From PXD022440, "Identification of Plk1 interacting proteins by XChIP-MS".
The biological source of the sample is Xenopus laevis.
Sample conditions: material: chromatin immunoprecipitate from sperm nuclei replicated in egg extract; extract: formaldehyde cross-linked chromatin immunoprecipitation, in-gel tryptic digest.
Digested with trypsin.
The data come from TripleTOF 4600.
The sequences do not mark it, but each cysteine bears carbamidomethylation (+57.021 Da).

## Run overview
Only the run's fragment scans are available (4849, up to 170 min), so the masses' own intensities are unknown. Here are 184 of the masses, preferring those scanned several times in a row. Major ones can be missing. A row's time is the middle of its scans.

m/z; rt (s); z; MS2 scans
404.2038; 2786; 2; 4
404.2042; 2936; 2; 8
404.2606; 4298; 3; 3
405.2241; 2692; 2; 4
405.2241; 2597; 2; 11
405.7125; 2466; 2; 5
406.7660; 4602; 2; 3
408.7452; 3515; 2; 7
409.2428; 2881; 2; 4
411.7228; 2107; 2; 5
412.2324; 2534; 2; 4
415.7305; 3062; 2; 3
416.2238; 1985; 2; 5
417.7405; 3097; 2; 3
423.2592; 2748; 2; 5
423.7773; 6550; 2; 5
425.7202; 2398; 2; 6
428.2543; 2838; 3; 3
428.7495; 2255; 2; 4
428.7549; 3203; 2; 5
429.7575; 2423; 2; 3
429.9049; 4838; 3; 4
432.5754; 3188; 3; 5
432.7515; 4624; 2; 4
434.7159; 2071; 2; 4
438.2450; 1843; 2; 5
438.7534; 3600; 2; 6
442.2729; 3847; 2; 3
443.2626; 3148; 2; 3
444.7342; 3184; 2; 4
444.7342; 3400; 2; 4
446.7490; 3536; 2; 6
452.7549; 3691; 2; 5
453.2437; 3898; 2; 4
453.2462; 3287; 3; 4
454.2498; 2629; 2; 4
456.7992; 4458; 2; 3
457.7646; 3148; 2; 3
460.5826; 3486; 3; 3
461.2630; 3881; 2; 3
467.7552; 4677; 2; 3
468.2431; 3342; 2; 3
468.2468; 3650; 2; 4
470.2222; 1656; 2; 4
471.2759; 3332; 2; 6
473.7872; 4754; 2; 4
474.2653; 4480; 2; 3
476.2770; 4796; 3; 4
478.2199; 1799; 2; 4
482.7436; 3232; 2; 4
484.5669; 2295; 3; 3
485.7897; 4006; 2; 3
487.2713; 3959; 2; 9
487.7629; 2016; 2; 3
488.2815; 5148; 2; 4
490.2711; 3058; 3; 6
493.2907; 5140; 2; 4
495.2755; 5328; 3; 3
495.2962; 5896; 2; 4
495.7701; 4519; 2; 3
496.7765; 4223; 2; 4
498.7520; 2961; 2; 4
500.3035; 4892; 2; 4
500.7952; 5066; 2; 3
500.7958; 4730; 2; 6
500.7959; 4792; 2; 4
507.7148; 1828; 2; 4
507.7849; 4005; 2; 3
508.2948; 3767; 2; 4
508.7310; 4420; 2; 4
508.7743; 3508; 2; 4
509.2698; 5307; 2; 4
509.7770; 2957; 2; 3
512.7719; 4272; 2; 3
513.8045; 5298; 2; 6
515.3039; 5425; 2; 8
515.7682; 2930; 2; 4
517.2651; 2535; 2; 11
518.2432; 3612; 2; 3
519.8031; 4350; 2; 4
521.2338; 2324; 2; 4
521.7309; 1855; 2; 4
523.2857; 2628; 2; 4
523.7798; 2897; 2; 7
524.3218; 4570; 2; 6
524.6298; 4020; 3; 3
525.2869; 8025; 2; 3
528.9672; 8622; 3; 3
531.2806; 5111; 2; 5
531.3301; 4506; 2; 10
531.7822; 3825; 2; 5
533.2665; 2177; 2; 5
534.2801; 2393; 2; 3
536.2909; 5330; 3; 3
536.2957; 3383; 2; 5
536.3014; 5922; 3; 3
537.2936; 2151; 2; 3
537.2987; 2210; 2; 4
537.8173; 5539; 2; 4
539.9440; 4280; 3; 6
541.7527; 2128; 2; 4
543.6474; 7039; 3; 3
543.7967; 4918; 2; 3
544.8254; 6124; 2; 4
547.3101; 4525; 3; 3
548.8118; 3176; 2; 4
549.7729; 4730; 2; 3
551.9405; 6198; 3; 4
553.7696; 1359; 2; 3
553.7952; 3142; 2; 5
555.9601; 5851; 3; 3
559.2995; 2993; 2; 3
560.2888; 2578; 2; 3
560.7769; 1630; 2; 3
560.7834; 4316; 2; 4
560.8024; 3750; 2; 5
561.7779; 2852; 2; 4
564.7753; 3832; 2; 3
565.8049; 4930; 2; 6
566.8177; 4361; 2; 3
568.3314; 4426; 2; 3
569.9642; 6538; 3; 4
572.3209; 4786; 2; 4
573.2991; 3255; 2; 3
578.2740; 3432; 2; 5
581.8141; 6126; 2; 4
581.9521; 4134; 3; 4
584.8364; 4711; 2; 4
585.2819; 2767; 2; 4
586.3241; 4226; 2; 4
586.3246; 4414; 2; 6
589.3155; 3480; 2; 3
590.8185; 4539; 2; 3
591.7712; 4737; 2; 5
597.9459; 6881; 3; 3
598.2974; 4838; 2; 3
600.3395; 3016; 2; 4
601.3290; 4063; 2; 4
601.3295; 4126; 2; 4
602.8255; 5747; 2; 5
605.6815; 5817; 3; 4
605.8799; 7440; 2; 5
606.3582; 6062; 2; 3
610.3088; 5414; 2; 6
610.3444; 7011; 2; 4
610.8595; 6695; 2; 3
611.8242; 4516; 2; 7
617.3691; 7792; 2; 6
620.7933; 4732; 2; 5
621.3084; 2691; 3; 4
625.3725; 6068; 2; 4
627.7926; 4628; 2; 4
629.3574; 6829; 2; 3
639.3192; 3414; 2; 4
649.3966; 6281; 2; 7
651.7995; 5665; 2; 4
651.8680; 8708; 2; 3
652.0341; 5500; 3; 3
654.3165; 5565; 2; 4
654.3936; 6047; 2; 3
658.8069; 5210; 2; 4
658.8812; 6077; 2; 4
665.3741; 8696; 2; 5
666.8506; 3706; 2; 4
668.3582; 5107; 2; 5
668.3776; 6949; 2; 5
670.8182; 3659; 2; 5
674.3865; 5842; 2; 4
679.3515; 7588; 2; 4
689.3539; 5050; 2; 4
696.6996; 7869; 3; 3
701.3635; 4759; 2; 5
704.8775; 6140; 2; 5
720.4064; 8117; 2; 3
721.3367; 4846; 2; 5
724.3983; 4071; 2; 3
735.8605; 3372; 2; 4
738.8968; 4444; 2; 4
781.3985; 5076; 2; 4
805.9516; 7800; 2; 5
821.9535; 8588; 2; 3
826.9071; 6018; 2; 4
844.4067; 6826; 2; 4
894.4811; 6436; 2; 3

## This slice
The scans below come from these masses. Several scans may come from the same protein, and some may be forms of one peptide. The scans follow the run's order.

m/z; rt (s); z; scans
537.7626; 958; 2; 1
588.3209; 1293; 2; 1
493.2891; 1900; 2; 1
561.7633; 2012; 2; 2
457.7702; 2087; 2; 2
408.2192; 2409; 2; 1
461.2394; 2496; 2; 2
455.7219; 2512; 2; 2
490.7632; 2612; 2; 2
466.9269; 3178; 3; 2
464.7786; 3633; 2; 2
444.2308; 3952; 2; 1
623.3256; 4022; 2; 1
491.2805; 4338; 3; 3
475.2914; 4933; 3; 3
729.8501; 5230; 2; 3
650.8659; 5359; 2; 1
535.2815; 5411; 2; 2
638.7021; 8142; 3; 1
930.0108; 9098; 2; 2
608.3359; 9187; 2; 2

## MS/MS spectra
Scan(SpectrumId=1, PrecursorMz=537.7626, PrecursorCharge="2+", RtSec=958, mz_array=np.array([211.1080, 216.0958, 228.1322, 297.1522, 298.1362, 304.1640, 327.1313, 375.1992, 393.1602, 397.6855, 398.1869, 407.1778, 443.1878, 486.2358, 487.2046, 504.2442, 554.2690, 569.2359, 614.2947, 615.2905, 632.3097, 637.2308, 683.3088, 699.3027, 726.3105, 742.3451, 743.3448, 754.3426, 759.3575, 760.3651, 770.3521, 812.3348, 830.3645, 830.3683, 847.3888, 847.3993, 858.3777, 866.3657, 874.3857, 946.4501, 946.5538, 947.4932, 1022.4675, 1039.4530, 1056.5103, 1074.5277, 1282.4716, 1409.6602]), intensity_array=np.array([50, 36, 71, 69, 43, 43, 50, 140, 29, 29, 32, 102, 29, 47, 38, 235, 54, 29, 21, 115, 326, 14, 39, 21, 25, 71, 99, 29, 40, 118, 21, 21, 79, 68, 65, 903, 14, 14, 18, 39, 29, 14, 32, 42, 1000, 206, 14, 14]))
Peptide: QVSQQEAER
Confidence: 99%
Source protein: Prohibitin (phb1.S, Q7SY83)
Peak assignments: [(211.1080, "b2-NH3"), (228.1322, "b2"), (297.1522, "b3-H2O"), (298.1362, "b3-NH3"), (304.1640, "y2"), (375.1992, "y3"), (486.2358, "y4-H2O"), (504.2442, "y4"), (614.2947, "y5-H2O"), (632.3097, "y5"), (683.3088, "b6-NH3"), (742.3451, "y6-H2O"), (743.3448, "y6-NH3"), (754.3426, "b7-NH3"), (760.3651, "y6"), (830.3645, "y7-NH3"), (847.3888, "y7"), (946.4501, "y8"), (1074.5277, "precursor")]

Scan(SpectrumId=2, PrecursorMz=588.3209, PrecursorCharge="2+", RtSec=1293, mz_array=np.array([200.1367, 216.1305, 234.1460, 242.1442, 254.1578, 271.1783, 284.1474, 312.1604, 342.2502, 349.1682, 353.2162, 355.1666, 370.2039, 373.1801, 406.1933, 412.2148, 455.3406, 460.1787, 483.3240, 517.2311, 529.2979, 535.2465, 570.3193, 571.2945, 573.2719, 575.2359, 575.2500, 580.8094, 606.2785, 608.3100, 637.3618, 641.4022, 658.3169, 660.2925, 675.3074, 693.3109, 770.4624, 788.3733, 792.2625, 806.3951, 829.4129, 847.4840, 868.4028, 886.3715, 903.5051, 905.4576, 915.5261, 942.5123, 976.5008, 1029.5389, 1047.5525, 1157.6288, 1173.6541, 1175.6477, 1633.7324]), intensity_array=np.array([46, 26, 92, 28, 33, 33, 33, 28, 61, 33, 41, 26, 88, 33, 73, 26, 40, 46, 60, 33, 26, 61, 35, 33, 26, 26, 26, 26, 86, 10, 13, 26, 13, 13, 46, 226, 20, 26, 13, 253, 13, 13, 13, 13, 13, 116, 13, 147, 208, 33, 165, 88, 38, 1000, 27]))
Peptide: KAAVISAEGDSK
Confidence: 99%
Source protein: Prohibitin (phb1.S, Q7SY83)
Peak assignments: [(200.1367, "b2"), (216.1305, "y2-H2O"), (234.1460, "y2"), (271.1783, "b3"), (349.1682, "y3"), (353.2162, "b4-NH3"), (406.1933, "y4"), (455.3406, "a5"), (483.3240, "b5"), (517.2311, "y5-H2O"), (535.2465, "y5"), (606.2785, "y6"), (641.4022, "b7"), (675.3074, "y7-H2O"), (693.3109, "y7"), (788.3733, "y8-H2O"), (806.3951, "y8"), (905.4576, "y9"), (942.5123, "b10"), (976.5008, "y10"), (1029.5389, "b11"), (1047.5525, "y11")]

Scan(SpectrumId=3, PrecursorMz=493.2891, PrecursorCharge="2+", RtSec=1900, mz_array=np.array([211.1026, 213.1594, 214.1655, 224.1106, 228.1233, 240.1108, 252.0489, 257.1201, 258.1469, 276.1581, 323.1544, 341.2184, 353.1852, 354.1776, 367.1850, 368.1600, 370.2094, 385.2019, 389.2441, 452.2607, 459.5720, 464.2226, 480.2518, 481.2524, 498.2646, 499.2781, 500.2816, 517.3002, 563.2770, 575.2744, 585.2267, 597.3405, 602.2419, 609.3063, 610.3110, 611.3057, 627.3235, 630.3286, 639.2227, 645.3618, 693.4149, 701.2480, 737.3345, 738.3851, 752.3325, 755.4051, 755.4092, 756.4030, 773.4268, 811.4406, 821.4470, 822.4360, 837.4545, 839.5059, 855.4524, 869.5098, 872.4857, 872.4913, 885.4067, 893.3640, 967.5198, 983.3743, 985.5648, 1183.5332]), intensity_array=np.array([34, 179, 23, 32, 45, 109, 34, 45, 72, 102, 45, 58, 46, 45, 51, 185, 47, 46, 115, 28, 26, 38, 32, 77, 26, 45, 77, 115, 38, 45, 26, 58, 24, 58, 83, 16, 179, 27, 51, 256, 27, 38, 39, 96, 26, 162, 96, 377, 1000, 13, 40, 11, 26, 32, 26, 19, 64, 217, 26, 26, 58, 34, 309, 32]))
Peptide: LVQQQLEK
Confidence: 99%
Source protein: Signal recognition particle receptor subunit beta (XELAEV_18027940mg, A0A974CX81)
Peak assignments: [(213.1594, "b2"), (258.1469, "y2-H2O"), (276.1581, "y2"), (341.2184, "b3"), (370.2094, "internal QQL"), (389.2441, "y3"), (452.2607, "b4-NH3"), (500.2816, "y4-NH3"), (517.3002, "y4"), (597.3405, "b5"), (645.3618, "y5"), (755.4051, "y6-H2O"), (756.4030, "y6-NH3"), (773.4268, "y6"), (821.4470, "b7-H2O"), (822.4360, "b7-NH3"), (855.4524, "y7-NH3"), (872.4857, "y7")]

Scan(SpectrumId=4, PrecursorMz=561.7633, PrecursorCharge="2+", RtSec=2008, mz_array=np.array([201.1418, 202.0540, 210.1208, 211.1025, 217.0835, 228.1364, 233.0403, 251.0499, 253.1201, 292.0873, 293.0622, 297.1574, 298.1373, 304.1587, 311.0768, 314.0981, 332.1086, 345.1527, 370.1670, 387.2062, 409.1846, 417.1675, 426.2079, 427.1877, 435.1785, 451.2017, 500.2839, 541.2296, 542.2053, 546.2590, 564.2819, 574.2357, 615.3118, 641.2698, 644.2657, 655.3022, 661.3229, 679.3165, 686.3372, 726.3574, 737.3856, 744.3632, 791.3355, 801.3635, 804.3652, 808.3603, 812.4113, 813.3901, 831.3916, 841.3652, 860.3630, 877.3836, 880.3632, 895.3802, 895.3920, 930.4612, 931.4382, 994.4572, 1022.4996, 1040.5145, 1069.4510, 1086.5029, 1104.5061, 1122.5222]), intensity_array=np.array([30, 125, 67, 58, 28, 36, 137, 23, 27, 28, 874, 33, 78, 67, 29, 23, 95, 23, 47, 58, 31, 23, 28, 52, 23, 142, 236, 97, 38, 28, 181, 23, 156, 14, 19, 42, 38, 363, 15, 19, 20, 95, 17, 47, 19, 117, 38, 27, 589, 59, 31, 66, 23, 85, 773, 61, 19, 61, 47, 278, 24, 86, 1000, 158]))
Peptide: QVSEDLM[+15.9949]ER
Confidence: 99%
Source protein: Prohibitin (phb1.S, Q7SY83)
Peak assignments: [(210.1208, "b2-H2O"), (228.1364, "b2"), (297.1574, "b3-H2O"), (298.1373, "b3-NH3"), (304.1587, "y2"), (314.0981, "internal SED-H2O"), (332.1086, "internal SED"), (426.2079, "b4-H2O"), (427.1877, "b4-NH3"), (451.2017, "y3"), (500.2839, "y4-CH4SO"), (541.2296, "b5-H2O"), (542.2053, "b5-NH3"), (564.2819, "y4"), (615.3118, "y5-CH4SO"), (655.3022, "b6-NH3"), (679.3165, "y5"), (744.3632, "y6-CH4SO"), (791.3355, "y6-NH3"), (801.3635, "b7-H2O"), (808.3603, "y6"), (831.3916, "y7-CH4SO"), (877.3836, "y7-H2O"), (895.3802, "y7"), (930.4612, "y8-CH4SO"), (994.4572, "y8"), (1122.5222, "precursor")]

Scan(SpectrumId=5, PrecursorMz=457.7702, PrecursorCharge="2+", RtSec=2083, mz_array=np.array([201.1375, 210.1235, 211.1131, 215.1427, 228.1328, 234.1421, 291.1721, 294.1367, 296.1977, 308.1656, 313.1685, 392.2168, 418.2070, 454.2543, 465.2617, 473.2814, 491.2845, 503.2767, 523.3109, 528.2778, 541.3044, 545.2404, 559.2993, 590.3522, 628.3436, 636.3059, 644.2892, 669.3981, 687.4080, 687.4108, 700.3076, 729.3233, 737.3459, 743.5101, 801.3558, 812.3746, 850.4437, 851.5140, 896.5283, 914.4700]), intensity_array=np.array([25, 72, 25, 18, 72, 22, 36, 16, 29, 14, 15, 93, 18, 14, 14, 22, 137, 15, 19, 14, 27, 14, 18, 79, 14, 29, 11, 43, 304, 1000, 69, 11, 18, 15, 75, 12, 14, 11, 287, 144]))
Peptide: QVPVVTGSK
Confidence: 99%
Source protein: a variant or close relative of Prohibitin (phb1.S, Q7SY83)
Peak assignments: [(210.1235, "b2-H2O"), (228.1328, "b2"), (234.1421, "y2"), (291.1721, "y3"), (296.1977, "internal VPV"), (308.1656, "b3-NH3"), (392.2168, "y4"), (491.2845, "y5"), (541.3044, "internal PVVTGS"), (590.3522, "y6"), (669.3981, "y7-H2O"), (687.4080, "y7")]

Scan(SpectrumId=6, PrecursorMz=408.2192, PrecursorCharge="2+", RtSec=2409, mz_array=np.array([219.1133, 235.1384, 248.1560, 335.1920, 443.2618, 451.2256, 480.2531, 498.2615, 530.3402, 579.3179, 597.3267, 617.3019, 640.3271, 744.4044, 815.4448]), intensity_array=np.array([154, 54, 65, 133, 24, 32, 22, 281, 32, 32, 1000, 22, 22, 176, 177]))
Peptide: AFVYSTK
Confidence: 99%
Source protein: Large ribosomal subunit protein bL20m (mrpl20, Q5U4Z8)
Peak assignments: [(219.1133, "b2"), (248.1560, "y2"), (335.1920, "y3"), (480.2531, "y4-H2O"), (498.2615, "y4"), (579.3179, "y5-H2O"), (597.3267, "y5"), (744.4044, "y6")]

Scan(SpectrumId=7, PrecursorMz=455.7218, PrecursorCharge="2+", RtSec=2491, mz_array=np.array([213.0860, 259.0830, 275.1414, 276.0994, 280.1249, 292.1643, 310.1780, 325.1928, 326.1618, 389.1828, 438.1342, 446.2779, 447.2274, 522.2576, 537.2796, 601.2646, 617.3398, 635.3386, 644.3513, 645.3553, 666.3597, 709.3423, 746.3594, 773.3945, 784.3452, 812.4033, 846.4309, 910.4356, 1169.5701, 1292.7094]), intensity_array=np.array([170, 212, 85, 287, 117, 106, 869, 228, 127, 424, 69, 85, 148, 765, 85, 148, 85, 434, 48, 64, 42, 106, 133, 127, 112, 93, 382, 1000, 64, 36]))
Peptide: M[+15.9949]QLPDYK
Confidence: 95%
Source protein: NADH dehydrogenase [ubiquinone] 1 beta subcomplex subunit 3 (ndufb3.L, A0A1L8EWT6)
Peak assignments: [(213.0860, "internal PD"), (276.0994, "b2"), (292.1643, "y2-H2O"), (310.1780, "y2"), (389.1828, "b3"), (522.2576, "y4"), (601.2646, "b5"), (617.3398, "y5-H2O"), (635.3386, "y5"), (746.3594, "y6-NH3"), (910.4356, "precursor")]

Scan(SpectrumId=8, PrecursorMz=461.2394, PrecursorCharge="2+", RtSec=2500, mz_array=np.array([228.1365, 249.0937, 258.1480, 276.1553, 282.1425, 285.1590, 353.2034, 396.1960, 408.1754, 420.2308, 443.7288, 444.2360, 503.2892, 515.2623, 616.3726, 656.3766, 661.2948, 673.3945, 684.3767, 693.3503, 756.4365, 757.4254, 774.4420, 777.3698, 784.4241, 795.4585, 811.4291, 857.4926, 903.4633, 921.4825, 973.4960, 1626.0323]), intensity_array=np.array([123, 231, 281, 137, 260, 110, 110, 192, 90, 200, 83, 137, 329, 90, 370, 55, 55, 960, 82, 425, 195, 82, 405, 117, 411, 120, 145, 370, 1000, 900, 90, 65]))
Peptide: M[+15.9949]TGLNLEK
Confidence: 99%
Source protein: 28S ribosomal protein S22, mitochondrial isoform X1 (mrps22.L, A0A8J1KPZ9)
Peak assignments: [(249.0937, "b2"), (258.1480, "y2-H2O"), (276.1553, "y2"), (285.1590, "internal GLN"), (503.2892, "y4"), (616.3726, "y5"), (656.3766, "y6-NH3"), (673.3945, "y6"), (756.4365, "y7-H2O"), (757.4254, "y7-NH3"), (774.4420, "y7"), (921.4825, "precursor")]

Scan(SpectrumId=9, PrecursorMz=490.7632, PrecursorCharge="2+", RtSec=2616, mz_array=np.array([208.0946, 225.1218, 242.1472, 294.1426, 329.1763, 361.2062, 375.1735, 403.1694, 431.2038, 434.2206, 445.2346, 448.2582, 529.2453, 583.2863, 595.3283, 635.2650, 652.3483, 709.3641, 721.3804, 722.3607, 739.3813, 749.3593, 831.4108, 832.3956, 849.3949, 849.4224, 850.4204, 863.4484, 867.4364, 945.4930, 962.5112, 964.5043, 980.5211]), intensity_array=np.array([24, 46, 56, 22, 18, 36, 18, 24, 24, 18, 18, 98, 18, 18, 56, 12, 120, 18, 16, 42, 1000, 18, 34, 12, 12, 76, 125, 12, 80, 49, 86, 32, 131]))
Peptide: LQSGFSSVR
Confidence: 99%
Source protein: MICOS complex subunit (XELAEV_18038919mg, A0A974C6J3)
Peak assignments: [(225.1218, "b2-NH3"), (242.1472, "b2"), (329.1763, "b3"), (434.2206, "y8^2+"), (448.2582, "y4"), (595.3283, "y5"), (652.3483, "y6"), (721.3804, "y7-H2O"), (722.3607, "y7-NH3"), (739.3813, "y7"), (849.4224, "y8-H2O"), (850.4204, "y8-NH3"), (867.4364, "y8"), (980.5211, "precursor")]

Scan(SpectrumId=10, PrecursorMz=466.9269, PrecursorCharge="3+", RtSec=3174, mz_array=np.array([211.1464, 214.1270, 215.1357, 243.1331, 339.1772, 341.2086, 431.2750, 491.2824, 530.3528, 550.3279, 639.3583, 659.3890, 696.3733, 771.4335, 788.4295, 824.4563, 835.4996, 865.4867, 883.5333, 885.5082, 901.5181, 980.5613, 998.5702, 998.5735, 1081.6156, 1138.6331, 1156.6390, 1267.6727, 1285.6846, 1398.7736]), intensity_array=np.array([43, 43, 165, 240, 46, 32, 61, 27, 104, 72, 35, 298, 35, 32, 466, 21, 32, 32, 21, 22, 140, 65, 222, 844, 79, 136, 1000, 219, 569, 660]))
Peptide: IEGTPLEEVQKR
Confidence: 99%
Source protein: NADH dehydrogenase [ubiquinone] 1 beta subcomplex subunit 3 (ndufb3.L, A0A1L8EWT6)
Peak assignments: [(211.1464, "internal PL"), (243.1331, "b2"), (431.2750, "y3"), (659.3890, "y5"), (788.4295, "y6"), (901.5181, "y7"), (980.5613, "y8-H2O"), (998.5702, "y8"), (1081.6156, "y9-H2O"), (1138.6331, "y10-H2O"), (1156.6390, "y10"), (1267.6727, "y11-H2O"), (1285.6846, "y11"), (1398.7736, "precursor")]

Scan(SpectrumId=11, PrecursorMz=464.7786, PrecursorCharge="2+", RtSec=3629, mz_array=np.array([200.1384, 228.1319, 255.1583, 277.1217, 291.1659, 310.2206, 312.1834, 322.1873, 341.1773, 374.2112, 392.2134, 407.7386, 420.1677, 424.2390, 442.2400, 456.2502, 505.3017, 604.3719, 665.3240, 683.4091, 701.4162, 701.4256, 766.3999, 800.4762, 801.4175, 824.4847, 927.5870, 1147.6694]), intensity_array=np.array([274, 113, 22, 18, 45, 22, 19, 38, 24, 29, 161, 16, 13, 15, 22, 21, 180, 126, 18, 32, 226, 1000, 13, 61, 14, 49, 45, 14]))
Peptide: NLPVITGSK
Confidence: 99%
Source protein: Prohibitin (phb1.S, Q7SY83)
Peak assignments: [(200.1384, "a2"), (228.1319, "b2"), (291.1659, "y3"), (392.2134, "y4"), (505.3017, "y5"), (604.3719, "y6"), (683.4091, "y7-H2O"), (701.4162, "y7")]

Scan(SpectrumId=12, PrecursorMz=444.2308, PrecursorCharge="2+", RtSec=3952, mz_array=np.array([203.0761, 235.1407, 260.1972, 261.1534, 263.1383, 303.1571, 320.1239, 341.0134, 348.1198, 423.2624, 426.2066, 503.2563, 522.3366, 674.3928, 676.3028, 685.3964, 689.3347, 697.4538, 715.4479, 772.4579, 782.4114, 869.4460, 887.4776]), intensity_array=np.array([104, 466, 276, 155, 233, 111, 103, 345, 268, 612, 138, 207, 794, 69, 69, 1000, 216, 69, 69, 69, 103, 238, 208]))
Peptide: DSYVYLK
Confidence: 99%
Source protein: MICOS complex subunit (XELAEV_18038919mg, A0A974C6J3)
Peak assignments: [(260.1972, "y2"), (263.1383, "internal YV"), (348.1198, "b3-H2O"), (423.2624, "y3"), (522.3366, "y4"), (685.3964, "y5")]

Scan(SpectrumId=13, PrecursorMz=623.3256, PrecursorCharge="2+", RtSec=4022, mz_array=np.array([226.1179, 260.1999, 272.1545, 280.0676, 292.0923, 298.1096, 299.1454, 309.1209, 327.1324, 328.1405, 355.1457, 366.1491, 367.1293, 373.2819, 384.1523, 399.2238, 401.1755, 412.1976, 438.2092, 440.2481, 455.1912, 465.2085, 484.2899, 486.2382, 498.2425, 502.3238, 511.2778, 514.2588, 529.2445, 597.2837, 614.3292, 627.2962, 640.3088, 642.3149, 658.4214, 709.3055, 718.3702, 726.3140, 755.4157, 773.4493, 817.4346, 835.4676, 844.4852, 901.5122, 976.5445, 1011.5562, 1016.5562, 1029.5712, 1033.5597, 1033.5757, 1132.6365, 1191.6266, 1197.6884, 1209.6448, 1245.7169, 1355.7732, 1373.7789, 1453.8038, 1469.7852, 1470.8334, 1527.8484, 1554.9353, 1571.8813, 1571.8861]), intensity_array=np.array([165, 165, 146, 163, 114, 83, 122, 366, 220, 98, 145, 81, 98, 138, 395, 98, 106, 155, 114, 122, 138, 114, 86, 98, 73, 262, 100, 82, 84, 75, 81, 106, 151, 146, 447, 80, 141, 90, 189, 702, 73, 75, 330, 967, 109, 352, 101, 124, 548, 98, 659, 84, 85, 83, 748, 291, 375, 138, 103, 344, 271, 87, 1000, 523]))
Peptide: ESQGADGVELIK
Confidence: 99%
Source protein: 28S ribosomal protein S22, mitochondrial isoform X1 (mrps22.L, A0A8J1KPZ9)
Peak assignments: [(260.1999, "y2"), (327.1324, "b3-H2O"), (373.2819, "y3"), (384.1523, "b4-H2O"), (455.1912, "b5-H2O"), (502.3238, "y4"), (614.3292, "precursor-H2O^2+"), (658.4214, "y6"), (726.3140, "b8-H2O"), (773.4493, "y7"), (844.4852, "y8"), (901.5122, "y9"), (1011.5562, "y10-H2O"), (1029.5712, "y10")]

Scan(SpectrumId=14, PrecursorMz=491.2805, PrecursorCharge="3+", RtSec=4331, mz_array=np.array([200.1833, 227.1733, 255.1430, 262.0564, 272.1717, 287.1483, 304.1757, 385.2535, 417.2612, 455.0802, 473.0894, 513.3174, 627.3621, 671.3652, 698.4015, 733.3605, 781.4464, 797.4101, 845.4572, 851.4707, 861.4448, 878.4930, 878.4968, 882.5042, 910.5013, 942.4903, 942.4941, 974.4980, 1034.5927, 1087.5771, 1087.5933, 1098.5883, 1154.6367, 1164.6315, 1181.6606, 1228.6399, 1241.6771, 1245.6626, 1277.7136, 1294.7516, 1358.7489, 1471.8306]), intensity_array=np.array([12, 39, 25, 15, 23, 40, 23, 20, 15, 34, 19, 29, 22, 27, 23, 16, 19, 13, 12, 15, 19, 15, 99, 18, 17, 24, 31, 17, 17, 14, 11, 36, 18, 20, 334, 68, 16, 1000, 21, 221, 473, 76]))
Peptide: ILFRPM[+15.9949]ANQLPR
Confidence: 99%
Source protein: a variant or close relative of Prohibitin (phb1.S, Q7SY83)
Peak assignments: [(227.1733, "b2"), (255.1430, "y2-NH3"), (272.1717, "y2"), (304.1757, "internal FR"), (385.2535, "y3"), (417.2612, "internal LFR"), (513.3174, "y4"), (627.3621, "y5"), (671.3652, "y11-NH3^2+"), (698.4015, "y6"), (845.4572, "b7"), (878.4930, "y8-CH4SO"), (942.4903, "y8"), (1034.5927, "y9-CH4SO"), (1087.5771, "b9"), (1098.5883, "y9"), (1181.6606, "y10-CH4SO"), (1228.6399, "y10-NH3"), (1245.6626, "y10"), (1294.7516, "y11-CH4SO"), (1358.7489, "y11"), (1471.8306, "precursor")]

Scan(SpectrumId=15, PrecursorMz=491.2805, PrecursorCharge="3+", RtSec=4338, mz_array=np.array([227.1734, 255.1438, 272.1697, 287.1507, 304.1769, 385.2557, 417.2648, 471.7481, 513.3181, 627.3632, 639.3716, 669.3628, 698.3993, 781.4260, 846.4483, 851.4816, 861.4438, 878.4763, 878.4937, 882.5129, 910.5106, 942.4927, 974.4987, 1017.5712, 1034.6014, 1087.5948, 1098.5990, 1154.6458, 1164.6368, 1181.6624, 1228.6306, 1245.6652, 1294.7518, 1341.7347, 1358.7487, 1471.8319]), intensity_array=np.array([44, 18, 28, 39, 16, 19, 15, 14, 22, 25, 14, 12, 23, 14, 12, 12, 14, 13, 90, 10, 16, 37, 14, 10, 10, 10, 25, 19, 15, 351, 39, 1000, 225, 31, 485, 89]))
Same precursor as scan 14 and at about the same time. Recurring here: that scan's y3, y4, y5, y6, y8, y9, y10 and y11.
Peptide: ILFRPM[+15.9949]ANQLPR
Confidence: 99%
Source protein: a variant or close relative of Prohibitin (phb1.S, Q7SY83)
Peak assignments: [(227.1734, "b2"), (255.1438, "y2-NH3"), (272.1697, "y2"), (304.1769, "internal FR"), (385.2557, "y3"), (417.2648, "internal LFR"), (471.7481, "y8^2+"), (513.3181, "y4"), (627.3632, "y5"), (698.3993, "y6"), (878.4937, "y8-CH4SO"), (942.4927, "y8"), (1087.5948, "b9"), (1098.5990, "y9"), (1181.6624, "y10-CH4SO"), (1228.6306, "y10-NH3"), (1245.6652, "y10"), (1294.7518, "y11-CH4SO"), (1341.7347, "y11-NH3"), (1358.7487, "y11"), (1471.8319, "precursor")]

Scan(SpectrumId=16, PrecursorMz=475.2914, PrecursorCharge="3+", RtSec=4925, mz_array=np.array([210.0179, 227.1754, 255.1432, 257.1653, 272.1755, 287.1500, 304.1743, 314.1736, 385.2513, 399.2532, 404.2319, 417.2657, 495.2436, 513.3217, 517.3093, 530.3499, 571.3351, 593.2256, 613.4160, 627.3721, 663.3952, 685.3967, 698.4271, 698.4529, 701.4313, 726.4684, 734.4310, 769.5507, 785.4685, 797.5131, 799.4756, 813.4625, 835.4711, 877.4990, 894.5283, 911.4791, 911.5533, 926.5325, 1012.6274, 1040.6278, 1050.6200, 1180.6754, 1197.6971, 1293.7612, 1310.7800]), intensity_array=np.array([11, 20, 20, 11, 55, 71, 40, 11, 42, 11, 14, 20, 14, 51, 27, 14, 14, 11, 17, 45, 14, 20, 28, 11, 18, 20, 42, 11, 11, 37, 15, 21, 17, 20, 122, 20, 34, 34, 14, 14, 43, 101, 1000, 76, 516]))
Peptide: ILFRPVANQLPR
Confidence: 99%
Source protein: Prohibitin (phb1.S, Q7SY83)
Peak assignments: [(227.1754, "b2"), (255.1432, "y2-NH3"), (257.1653, "y4^2+"), (272.1755, "y2"), (385.2513, "y3"), (399.2532, "b7^2+"), (417.2657, "internal LFR"), (513.3217, "y4"), (517.3093, "y9-NH3^2+"), (530.3499, "b4"), (627.3721, "y5"), (726.4684, "b6"), (797.5131, "b7"), (877.4990, "y8-NH3"), (894.5283, "y8"), (911.5533, "b8"), (1050.6200, "y9"), (1180.6754, "y10-NH3"), (1197.6971, "y10"), (1293.7612, "y11-NH3"), (1310.7800, "y11")]

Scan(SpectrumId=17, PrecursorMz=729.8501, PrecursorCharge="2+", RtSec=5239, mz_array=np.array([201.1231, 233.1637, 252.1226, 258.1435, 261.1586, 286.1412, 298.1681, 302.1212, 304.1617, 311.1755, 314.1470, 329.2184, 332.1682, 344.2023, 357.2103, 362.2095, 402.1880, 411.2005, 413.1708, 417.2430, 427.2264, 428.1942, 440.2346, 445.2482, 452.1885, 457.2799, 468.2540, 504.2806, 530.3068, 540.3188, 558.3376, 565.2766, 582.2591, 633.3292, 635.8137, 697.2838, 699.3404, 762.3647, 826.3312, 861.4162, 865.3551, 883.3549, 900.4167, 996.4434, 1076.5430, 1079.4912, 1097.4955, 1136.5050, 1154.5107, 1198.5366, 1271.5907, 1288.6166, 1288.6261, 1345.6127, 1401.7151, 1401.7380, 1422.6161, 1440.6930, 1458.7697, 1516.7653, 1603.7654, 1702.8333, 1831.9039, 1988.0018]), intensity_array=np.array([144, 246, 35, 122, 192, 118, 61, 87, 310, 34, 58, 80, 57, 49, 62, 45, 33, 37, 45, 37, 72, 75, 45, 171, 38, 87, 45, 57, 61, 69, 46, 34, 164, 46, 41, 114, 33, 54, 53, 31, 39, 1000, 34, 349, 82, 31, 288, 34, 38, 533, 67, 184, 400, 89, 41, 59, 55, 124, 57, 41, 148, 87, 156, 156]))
Peptide: IFTTIGEDYDER
Confidence: 99%
Source protein: a variant or close relative of Prohibitin (phb1.S, Q7SY83)
Peak assignments: [(233.1637, "a2"), (261.1586, "b2"), (304.1617, "y2"), (344.2023, "b3-H2O"), (362.2095, "b3"), (445.2482, "b4-H2O"), (558.3376, "b5-H2O"), (582.2591, "y4"), (697.2838, "y5"), (826.3312, "y6"), (865.3551, "y7-H2O"), (883.3549, "y7"), (996.4434, "y8"), (1079.4912, "y9-H2O"), (1097.4955, "y9"), (1198.5366, "y10"), (1345.6127, "y11")]

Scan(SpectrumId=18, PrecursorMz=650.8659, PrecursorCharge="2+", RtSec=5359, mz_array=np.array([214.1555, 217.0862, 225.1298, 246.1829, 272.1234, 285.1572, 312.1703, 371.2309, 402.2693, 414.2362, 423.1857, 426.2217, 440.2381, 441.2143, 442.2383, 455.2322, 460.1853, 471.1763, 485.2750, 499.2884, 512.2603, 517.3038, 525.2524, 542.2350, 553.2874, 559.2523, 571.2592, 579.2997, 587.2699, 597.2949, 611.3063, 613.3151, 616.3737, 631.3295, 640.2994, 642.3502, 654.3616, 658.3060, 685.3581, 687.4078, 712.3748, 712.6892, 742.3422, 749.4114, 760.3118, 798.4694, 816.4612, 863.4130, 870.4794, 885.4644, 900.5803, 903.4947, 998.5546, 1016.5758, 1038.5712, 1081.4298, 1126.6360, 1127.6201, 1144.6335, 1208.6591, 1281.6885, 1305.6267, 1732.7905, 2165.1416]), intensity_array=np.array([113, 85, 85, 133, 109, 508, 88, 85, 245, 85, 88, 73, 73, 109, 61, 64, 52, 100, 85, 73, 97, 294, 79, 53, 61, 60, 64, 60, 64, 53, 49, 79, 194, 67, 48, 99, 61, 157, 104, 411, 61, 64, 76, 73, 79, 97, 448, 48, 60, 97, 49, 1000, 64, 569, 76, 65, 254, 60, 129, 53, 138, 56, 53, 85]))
Peptide: GVQLSEAVDGVVK
Confidence: 99%
Source protein: Small ribosomal subunit protein uS15m (LOC100127328, A9JS75)
Peak assignments: [(217.0862, "internal SE"), (246.1829, "y2"), (285.1572, "b3"), (402.2693, "y4"), (485.2750, "b5"), (499.2884, "y5-H2O"), (517.3038, "y5"), (597.2949, "b6-NH3"), (616.3737, "y6"), (642.3502, "precursor-NH3^2+"), (685.3581, "b7"), (687.4078, "y7"), (816.4612, "y8"), (885.4644, "y9-H2O"), (903.4947, "y9"), (998.5546, "y10-H2O"), (1016.5758, "y10"), (1126.6360, "y11-H2O"), (1127.6201, "y11-NH3"), (1144.6335, "y11")]

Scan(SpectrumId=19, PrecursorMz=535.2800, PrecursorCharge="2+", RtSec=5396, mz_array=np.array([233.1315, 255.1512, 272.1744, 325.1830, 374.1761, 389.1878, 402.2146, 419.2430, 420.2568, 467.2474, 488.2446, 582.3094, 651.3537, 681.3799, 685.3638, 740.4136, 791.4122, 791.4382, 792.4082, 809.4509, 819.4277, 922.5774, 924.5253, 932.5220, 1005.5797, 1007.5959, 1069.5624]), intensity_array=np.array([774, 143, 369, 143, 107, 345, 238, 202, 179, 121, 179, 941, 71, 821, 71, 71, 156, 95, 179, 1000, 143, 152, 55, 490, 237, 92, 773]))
Peptide: M[+15.9949]IQVYFPR
Confidence: 99%
Source protein: 28S ribosomal protein S22, mitochondrial isoform X1 (mrps22.L, A0A8J1KPZ9)
Peak assignments: [(233.1315, "a2"), (255.1512, "y2-NH3"), (272.1744, "y2"), (389.1878, "b3"), (402.2146, "y3-NH3"), (419.2430, "y3"), (582.3094, "y4"), (681.3799, "y5"), (792.4082, "y6-NH3"), (1069.5624, "precursor")]

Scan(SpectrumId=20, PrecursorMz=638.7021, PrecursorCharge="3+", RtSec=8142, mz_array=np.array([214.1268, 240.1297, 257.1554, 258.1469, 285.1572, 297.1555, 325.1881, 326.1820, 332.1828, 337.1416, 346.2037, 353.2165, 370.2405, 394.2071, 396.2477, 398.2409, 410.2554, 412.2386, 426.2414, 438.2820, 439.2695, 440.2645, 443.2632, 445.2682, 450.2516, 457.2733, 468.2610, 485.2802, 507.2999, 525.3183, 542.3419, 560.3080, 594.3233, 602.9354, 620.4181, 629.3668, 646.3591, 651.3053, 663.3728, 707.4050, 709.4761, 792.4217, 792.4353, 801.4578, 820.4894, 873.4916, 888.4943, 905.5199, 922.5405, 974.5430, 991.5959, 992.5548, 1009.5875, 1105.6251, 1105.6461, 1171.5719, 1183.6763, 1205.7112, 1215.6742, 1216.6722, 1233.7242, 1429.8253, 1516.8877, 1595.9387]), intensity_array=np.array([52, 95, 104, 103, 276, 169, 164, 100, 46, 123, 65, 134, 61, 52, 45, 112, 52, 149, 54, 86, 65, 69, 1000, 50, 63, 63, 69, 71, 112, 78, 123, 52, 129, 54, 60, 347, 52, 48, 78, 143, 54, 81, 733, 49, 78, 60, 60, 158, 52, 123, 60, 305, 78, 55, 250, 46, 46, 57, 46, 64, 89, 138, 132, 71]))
Peptide: GNLLSPVQLSIYSVPAQK
Confidence: 99%
Source protein: MICOS complex subunit (XELAEV_18038919mg, A0A974C6J3)
Peak assignments: [(258.1469, "y2-NH3"), (285.1572, "b3"), (297.1555, "internal PAQ"), (325.1881, "internal PVQ"), (346.2037, "y3"), (398.2409, "b4"), (426.2414, "y4-NH3"), (443.2632, "y4"), (485.2802, "b5"), (542.3419, "y5"), (629.3668, "y6"), (663.3728, "b7-H2O"), (792.4217, "y7"), (888.4943, "y8-NH3"), (905.5199, "y8"), (922.5405, "b9"), (974.5430, "y9-H2O"), (992.5548, "y9"), (1009.5875, "b10"), (1105.6251, "y10"), (1215.6742, "y11-H2O"), (1216.6722, "y11-NH3"), (1429.8253, "y13")]

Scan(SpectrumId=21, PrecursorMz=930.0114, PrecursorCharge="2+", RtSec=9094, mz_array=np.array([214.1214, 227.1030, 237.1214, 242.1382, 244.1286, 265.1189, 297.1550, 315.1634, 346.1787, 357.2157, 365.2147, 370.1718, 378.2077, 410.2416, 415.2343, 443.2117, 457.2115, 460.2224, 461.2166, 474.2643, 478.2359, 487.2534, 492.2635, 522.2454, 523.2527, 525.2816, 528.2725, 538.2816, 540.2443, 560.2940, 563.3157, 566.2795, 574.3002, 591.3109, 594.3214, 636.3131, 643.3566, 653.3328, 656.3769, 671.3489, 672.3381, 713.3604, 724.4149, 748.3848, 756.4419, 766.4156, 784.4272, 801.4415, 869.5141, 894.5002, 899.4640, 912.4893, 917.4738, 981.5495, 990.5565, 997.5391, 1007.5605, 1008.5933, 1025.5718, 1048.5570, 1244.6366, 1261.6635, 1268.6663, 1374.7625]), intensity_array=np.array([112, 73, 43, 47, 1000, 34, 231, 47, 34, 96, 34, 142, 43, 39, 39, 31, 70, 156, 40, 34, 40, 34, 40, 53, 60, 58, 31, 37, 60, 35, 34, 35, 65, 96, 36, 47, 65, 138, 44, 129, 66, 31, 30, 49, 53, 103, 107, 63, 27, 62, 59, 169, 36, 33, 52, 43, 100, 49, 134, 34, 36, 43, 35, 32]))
Peptide: NVTYLPSGQSTLLQLPQ
Confidence: 90%
Source protein: Prohibitin (phb1.S, Q7SY83)
Peak assignments: [(214.1214, "b2"), (227.1030, "y2-NH3"), (244.1286, "y2"), (265.1189, "internal TY"), (297.1550, "b3-H2O"), (315.1634, "b3"), (357.2157, "y3"), (370.1718, "internal PSGQ"), (460.2224, "b4-H2O"), (478.2359, "b4"), (563.3157, "a5"), (591.3109, "b5"), (671.3489, "b6-NH3"), (1244.6366, "b12-NH3"), (1261.6635, "b12"), (1268.6663, "y12")]

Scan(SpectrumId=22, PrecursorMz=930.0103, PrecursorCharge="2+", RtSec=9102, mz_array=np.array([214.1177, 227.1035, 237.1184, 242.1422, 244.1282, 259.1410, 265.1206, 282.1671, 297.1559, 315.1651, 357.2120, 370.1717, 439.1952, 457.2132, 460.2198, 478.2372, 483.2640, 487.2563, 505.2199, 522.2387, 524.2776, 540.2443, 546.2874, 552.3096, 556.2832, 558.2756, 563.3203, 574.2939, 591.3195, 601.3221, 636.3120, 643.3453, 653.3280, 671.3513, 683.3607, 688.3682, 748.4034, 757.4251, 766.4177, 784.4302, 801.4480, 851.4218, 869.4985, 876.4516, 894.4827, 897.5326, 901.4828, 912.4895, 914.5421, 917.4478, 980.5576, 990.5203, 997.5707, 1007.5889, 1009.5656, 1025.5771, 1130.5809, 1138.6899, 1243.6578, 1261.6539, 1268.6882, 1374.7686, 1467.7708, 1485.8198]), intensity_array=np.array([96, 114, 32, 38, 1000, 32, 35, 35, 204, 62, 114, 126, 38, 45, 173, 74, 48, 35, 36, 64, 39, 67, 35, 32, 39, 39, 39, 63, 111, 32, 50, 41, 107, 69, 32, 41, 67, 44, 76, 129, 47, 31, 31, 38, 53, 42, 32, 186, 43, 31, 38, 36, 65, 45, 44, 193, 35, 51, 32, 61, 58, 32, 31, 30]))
The same precursor as scan 21 and at about the same time. Shared peaks include scan 21's b2, b3, b4, b5, b12, y2, y3 and y12.
Peptide: NVTYLPSGQSTLLQLPQ
Confidence: 99%
Source protein: Prohibitin (phb1.S, Q7SY83)
Peak assignments: [(214.1177, "b2"), (227.1035, "y2-NH3"), (244.1282, "y2"), (265.1206, "internal TY"), (297.1559, "b3-H2O"), (315.1651, "b3"), (357.2120, "y3"), (370.1717, "internal PSGQ"), (460.2198, "b4-H2O"), (478.2372, "b4"), (563.3203, "a5"), (574.2939, "b5-NH3"), (591.3195, "b5"), (671.3513, "b6-NH3"), (688.3682, "b6"), (1009.5656, "y9-H2O"), (1261.6539, "b12"), (1268.6882, "y12")]

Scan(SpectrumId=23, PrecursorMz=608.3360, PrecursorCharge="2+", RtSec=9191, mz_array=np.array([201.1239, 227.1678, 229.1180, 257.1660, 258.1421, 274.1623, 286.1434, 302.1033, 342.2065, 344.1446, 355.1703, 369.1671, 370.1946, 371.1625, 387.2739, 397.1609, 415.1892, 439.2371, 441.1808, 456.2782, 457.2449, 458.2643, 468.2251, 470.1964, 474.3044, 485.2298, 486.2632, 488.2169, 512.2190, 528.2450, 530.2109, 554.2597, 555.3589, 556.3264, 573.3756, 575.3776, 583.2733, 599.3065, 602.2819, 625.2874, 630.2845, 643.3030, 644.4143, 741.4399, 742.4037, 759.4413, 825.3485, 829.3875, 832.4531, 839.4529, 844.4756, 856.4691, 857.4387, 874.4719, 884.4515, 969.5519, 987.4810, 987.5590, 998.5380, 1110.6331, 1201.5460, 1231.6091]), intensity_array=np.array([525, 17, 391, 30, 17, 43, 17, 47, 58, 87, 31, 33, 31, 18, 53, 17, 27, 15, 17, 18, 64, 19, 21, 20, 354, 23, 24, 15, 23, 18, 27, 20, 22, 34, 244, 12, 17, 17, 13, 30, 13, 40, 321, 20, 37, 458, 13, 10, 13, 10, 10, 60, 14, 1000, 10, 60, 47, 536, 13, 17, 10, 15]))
Peptide: DLLDDAVSLVR
Confidence: 99%
Source protein: 28S ribosomal protein S22, mitochondrial isoform X1 (mrps22.L, A0A8J1KPZ9)
Peak assignments: [(201.1239, "a2"), (229.1180, "b2"), (257.1660, "y2-NH3"), (286.1434, "internal DAV"), (342.2065, "b3"), (344.1446, "internal LDD"), (387.2739, "y3"), (474.3044, "y4"), (554.2597, "b5-H2O"), (555.3589, "y5-H2O"), (573.3756, "y5"), (625.2874, "b6-H2O"), (643.3030, "b6"), (644.4143, "y6"), (741.4399, "y7-H2O"), (742.4037, "y7-NH3"), (759.4413, "y7"), (829.3875, "b8"), (856.4691, "y8-H2O"), (857.4387, "y8-NH3"), (874.4719, "y8"), (969.5519, "y9-H2O"), (987.5590, "y9")]

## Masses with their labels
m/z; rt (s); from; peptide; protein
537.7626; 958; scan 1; QVSQQEAER; phb1.S
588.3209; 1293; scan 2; KAAVISAEGDSK; phb1.S
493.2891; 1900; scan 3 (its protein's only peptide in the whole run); LVQQQLEK; Signal recognition particle receptor subunit beta (A0A974CX81) (rests on one peptide)
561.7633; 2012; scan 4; QVSEDLM[+15.9949]ER; phb1.S
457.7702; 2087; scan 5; QVPVVTGSK; a variant or close relative of phb1.S
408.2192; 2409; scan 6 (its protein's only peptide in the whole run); AFVYSTK; mrpl20 (rests on one peptide)
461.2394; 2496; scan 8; M[+15.9949]TGLNLEK; mrps22.L
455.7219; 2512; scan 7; M[+15.9949]QLPDYK; ndufb3.L
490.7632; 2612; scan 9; LQSGFSSVR; MICOS complex subunit (A0A974C6J3)
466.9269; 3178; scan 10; IEGTPLEEVQKR; ndufb3.L
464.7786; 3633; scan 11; NLPVITGSK; phb1.S
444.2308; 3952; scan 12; DSYVYLK; MICOS complex subunit (A0A974C6J3)
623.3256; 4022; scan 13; ESQGADGVELIK; mrps22.L
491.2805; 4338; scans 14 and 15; ILFRPM[+15.9949]ANQLPR; a variant or close relative of phb1.S
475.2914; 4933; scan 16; ILFRPVANQLPR; phb1.S
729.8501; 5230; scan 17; IFTTIGEDYDER; a variant or close relative of phb1.S
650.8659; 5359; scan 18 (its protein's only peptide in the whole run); GVQLSEAVDGVVK; Small ribosomal subunit protein uS15m (A9JS75) (rests on one peptide)
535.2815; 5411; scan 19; M[+15.9949]IQVYFPR; mrps22.L
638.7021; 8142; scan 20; GNLLSPVQLSIYSVPAQK; MICOS complex subunit (A0A974C6J3)
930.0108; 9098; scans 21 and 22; NVTYLPSGQSTLLQLPQ; phb1.S
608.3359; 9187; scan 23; DLLDDAVSLVR; mrps22.L

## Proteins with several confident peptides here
- Scans 1, 2, 4, 5, 11, 14, 15, 16, 17, 21 and 22: 9 peptides of Prohibitin (phb1.S, Q7SY83) or of its close relatives.
- Scans 7 and 10: 2 peptides of NADH dehydrogenase [ubiquinone] 1 beta subcomplex subunit 3 (ndufb3.L, A0A1L8EWT6). These scans cover residues 13-19 and 23-34 of its 97 residues.
- Scans 8, 13, 19 and 23: 4 peptides of 28S ribosomal protein S22, mitochondrial isoform X1 (mrps22.L, A0A8J1KPZ9). These scans cover residues 51-58, 161-168, 261-271 and 285-296 of its 326 residues.
- Scans 9, 12 and 20: 3 peptides of MICOS complex subunit (XELAEV_18038919mg, A0A974C6J3). These scans cover residues 28-45, 56-64 and 94-100 of its 440 residues.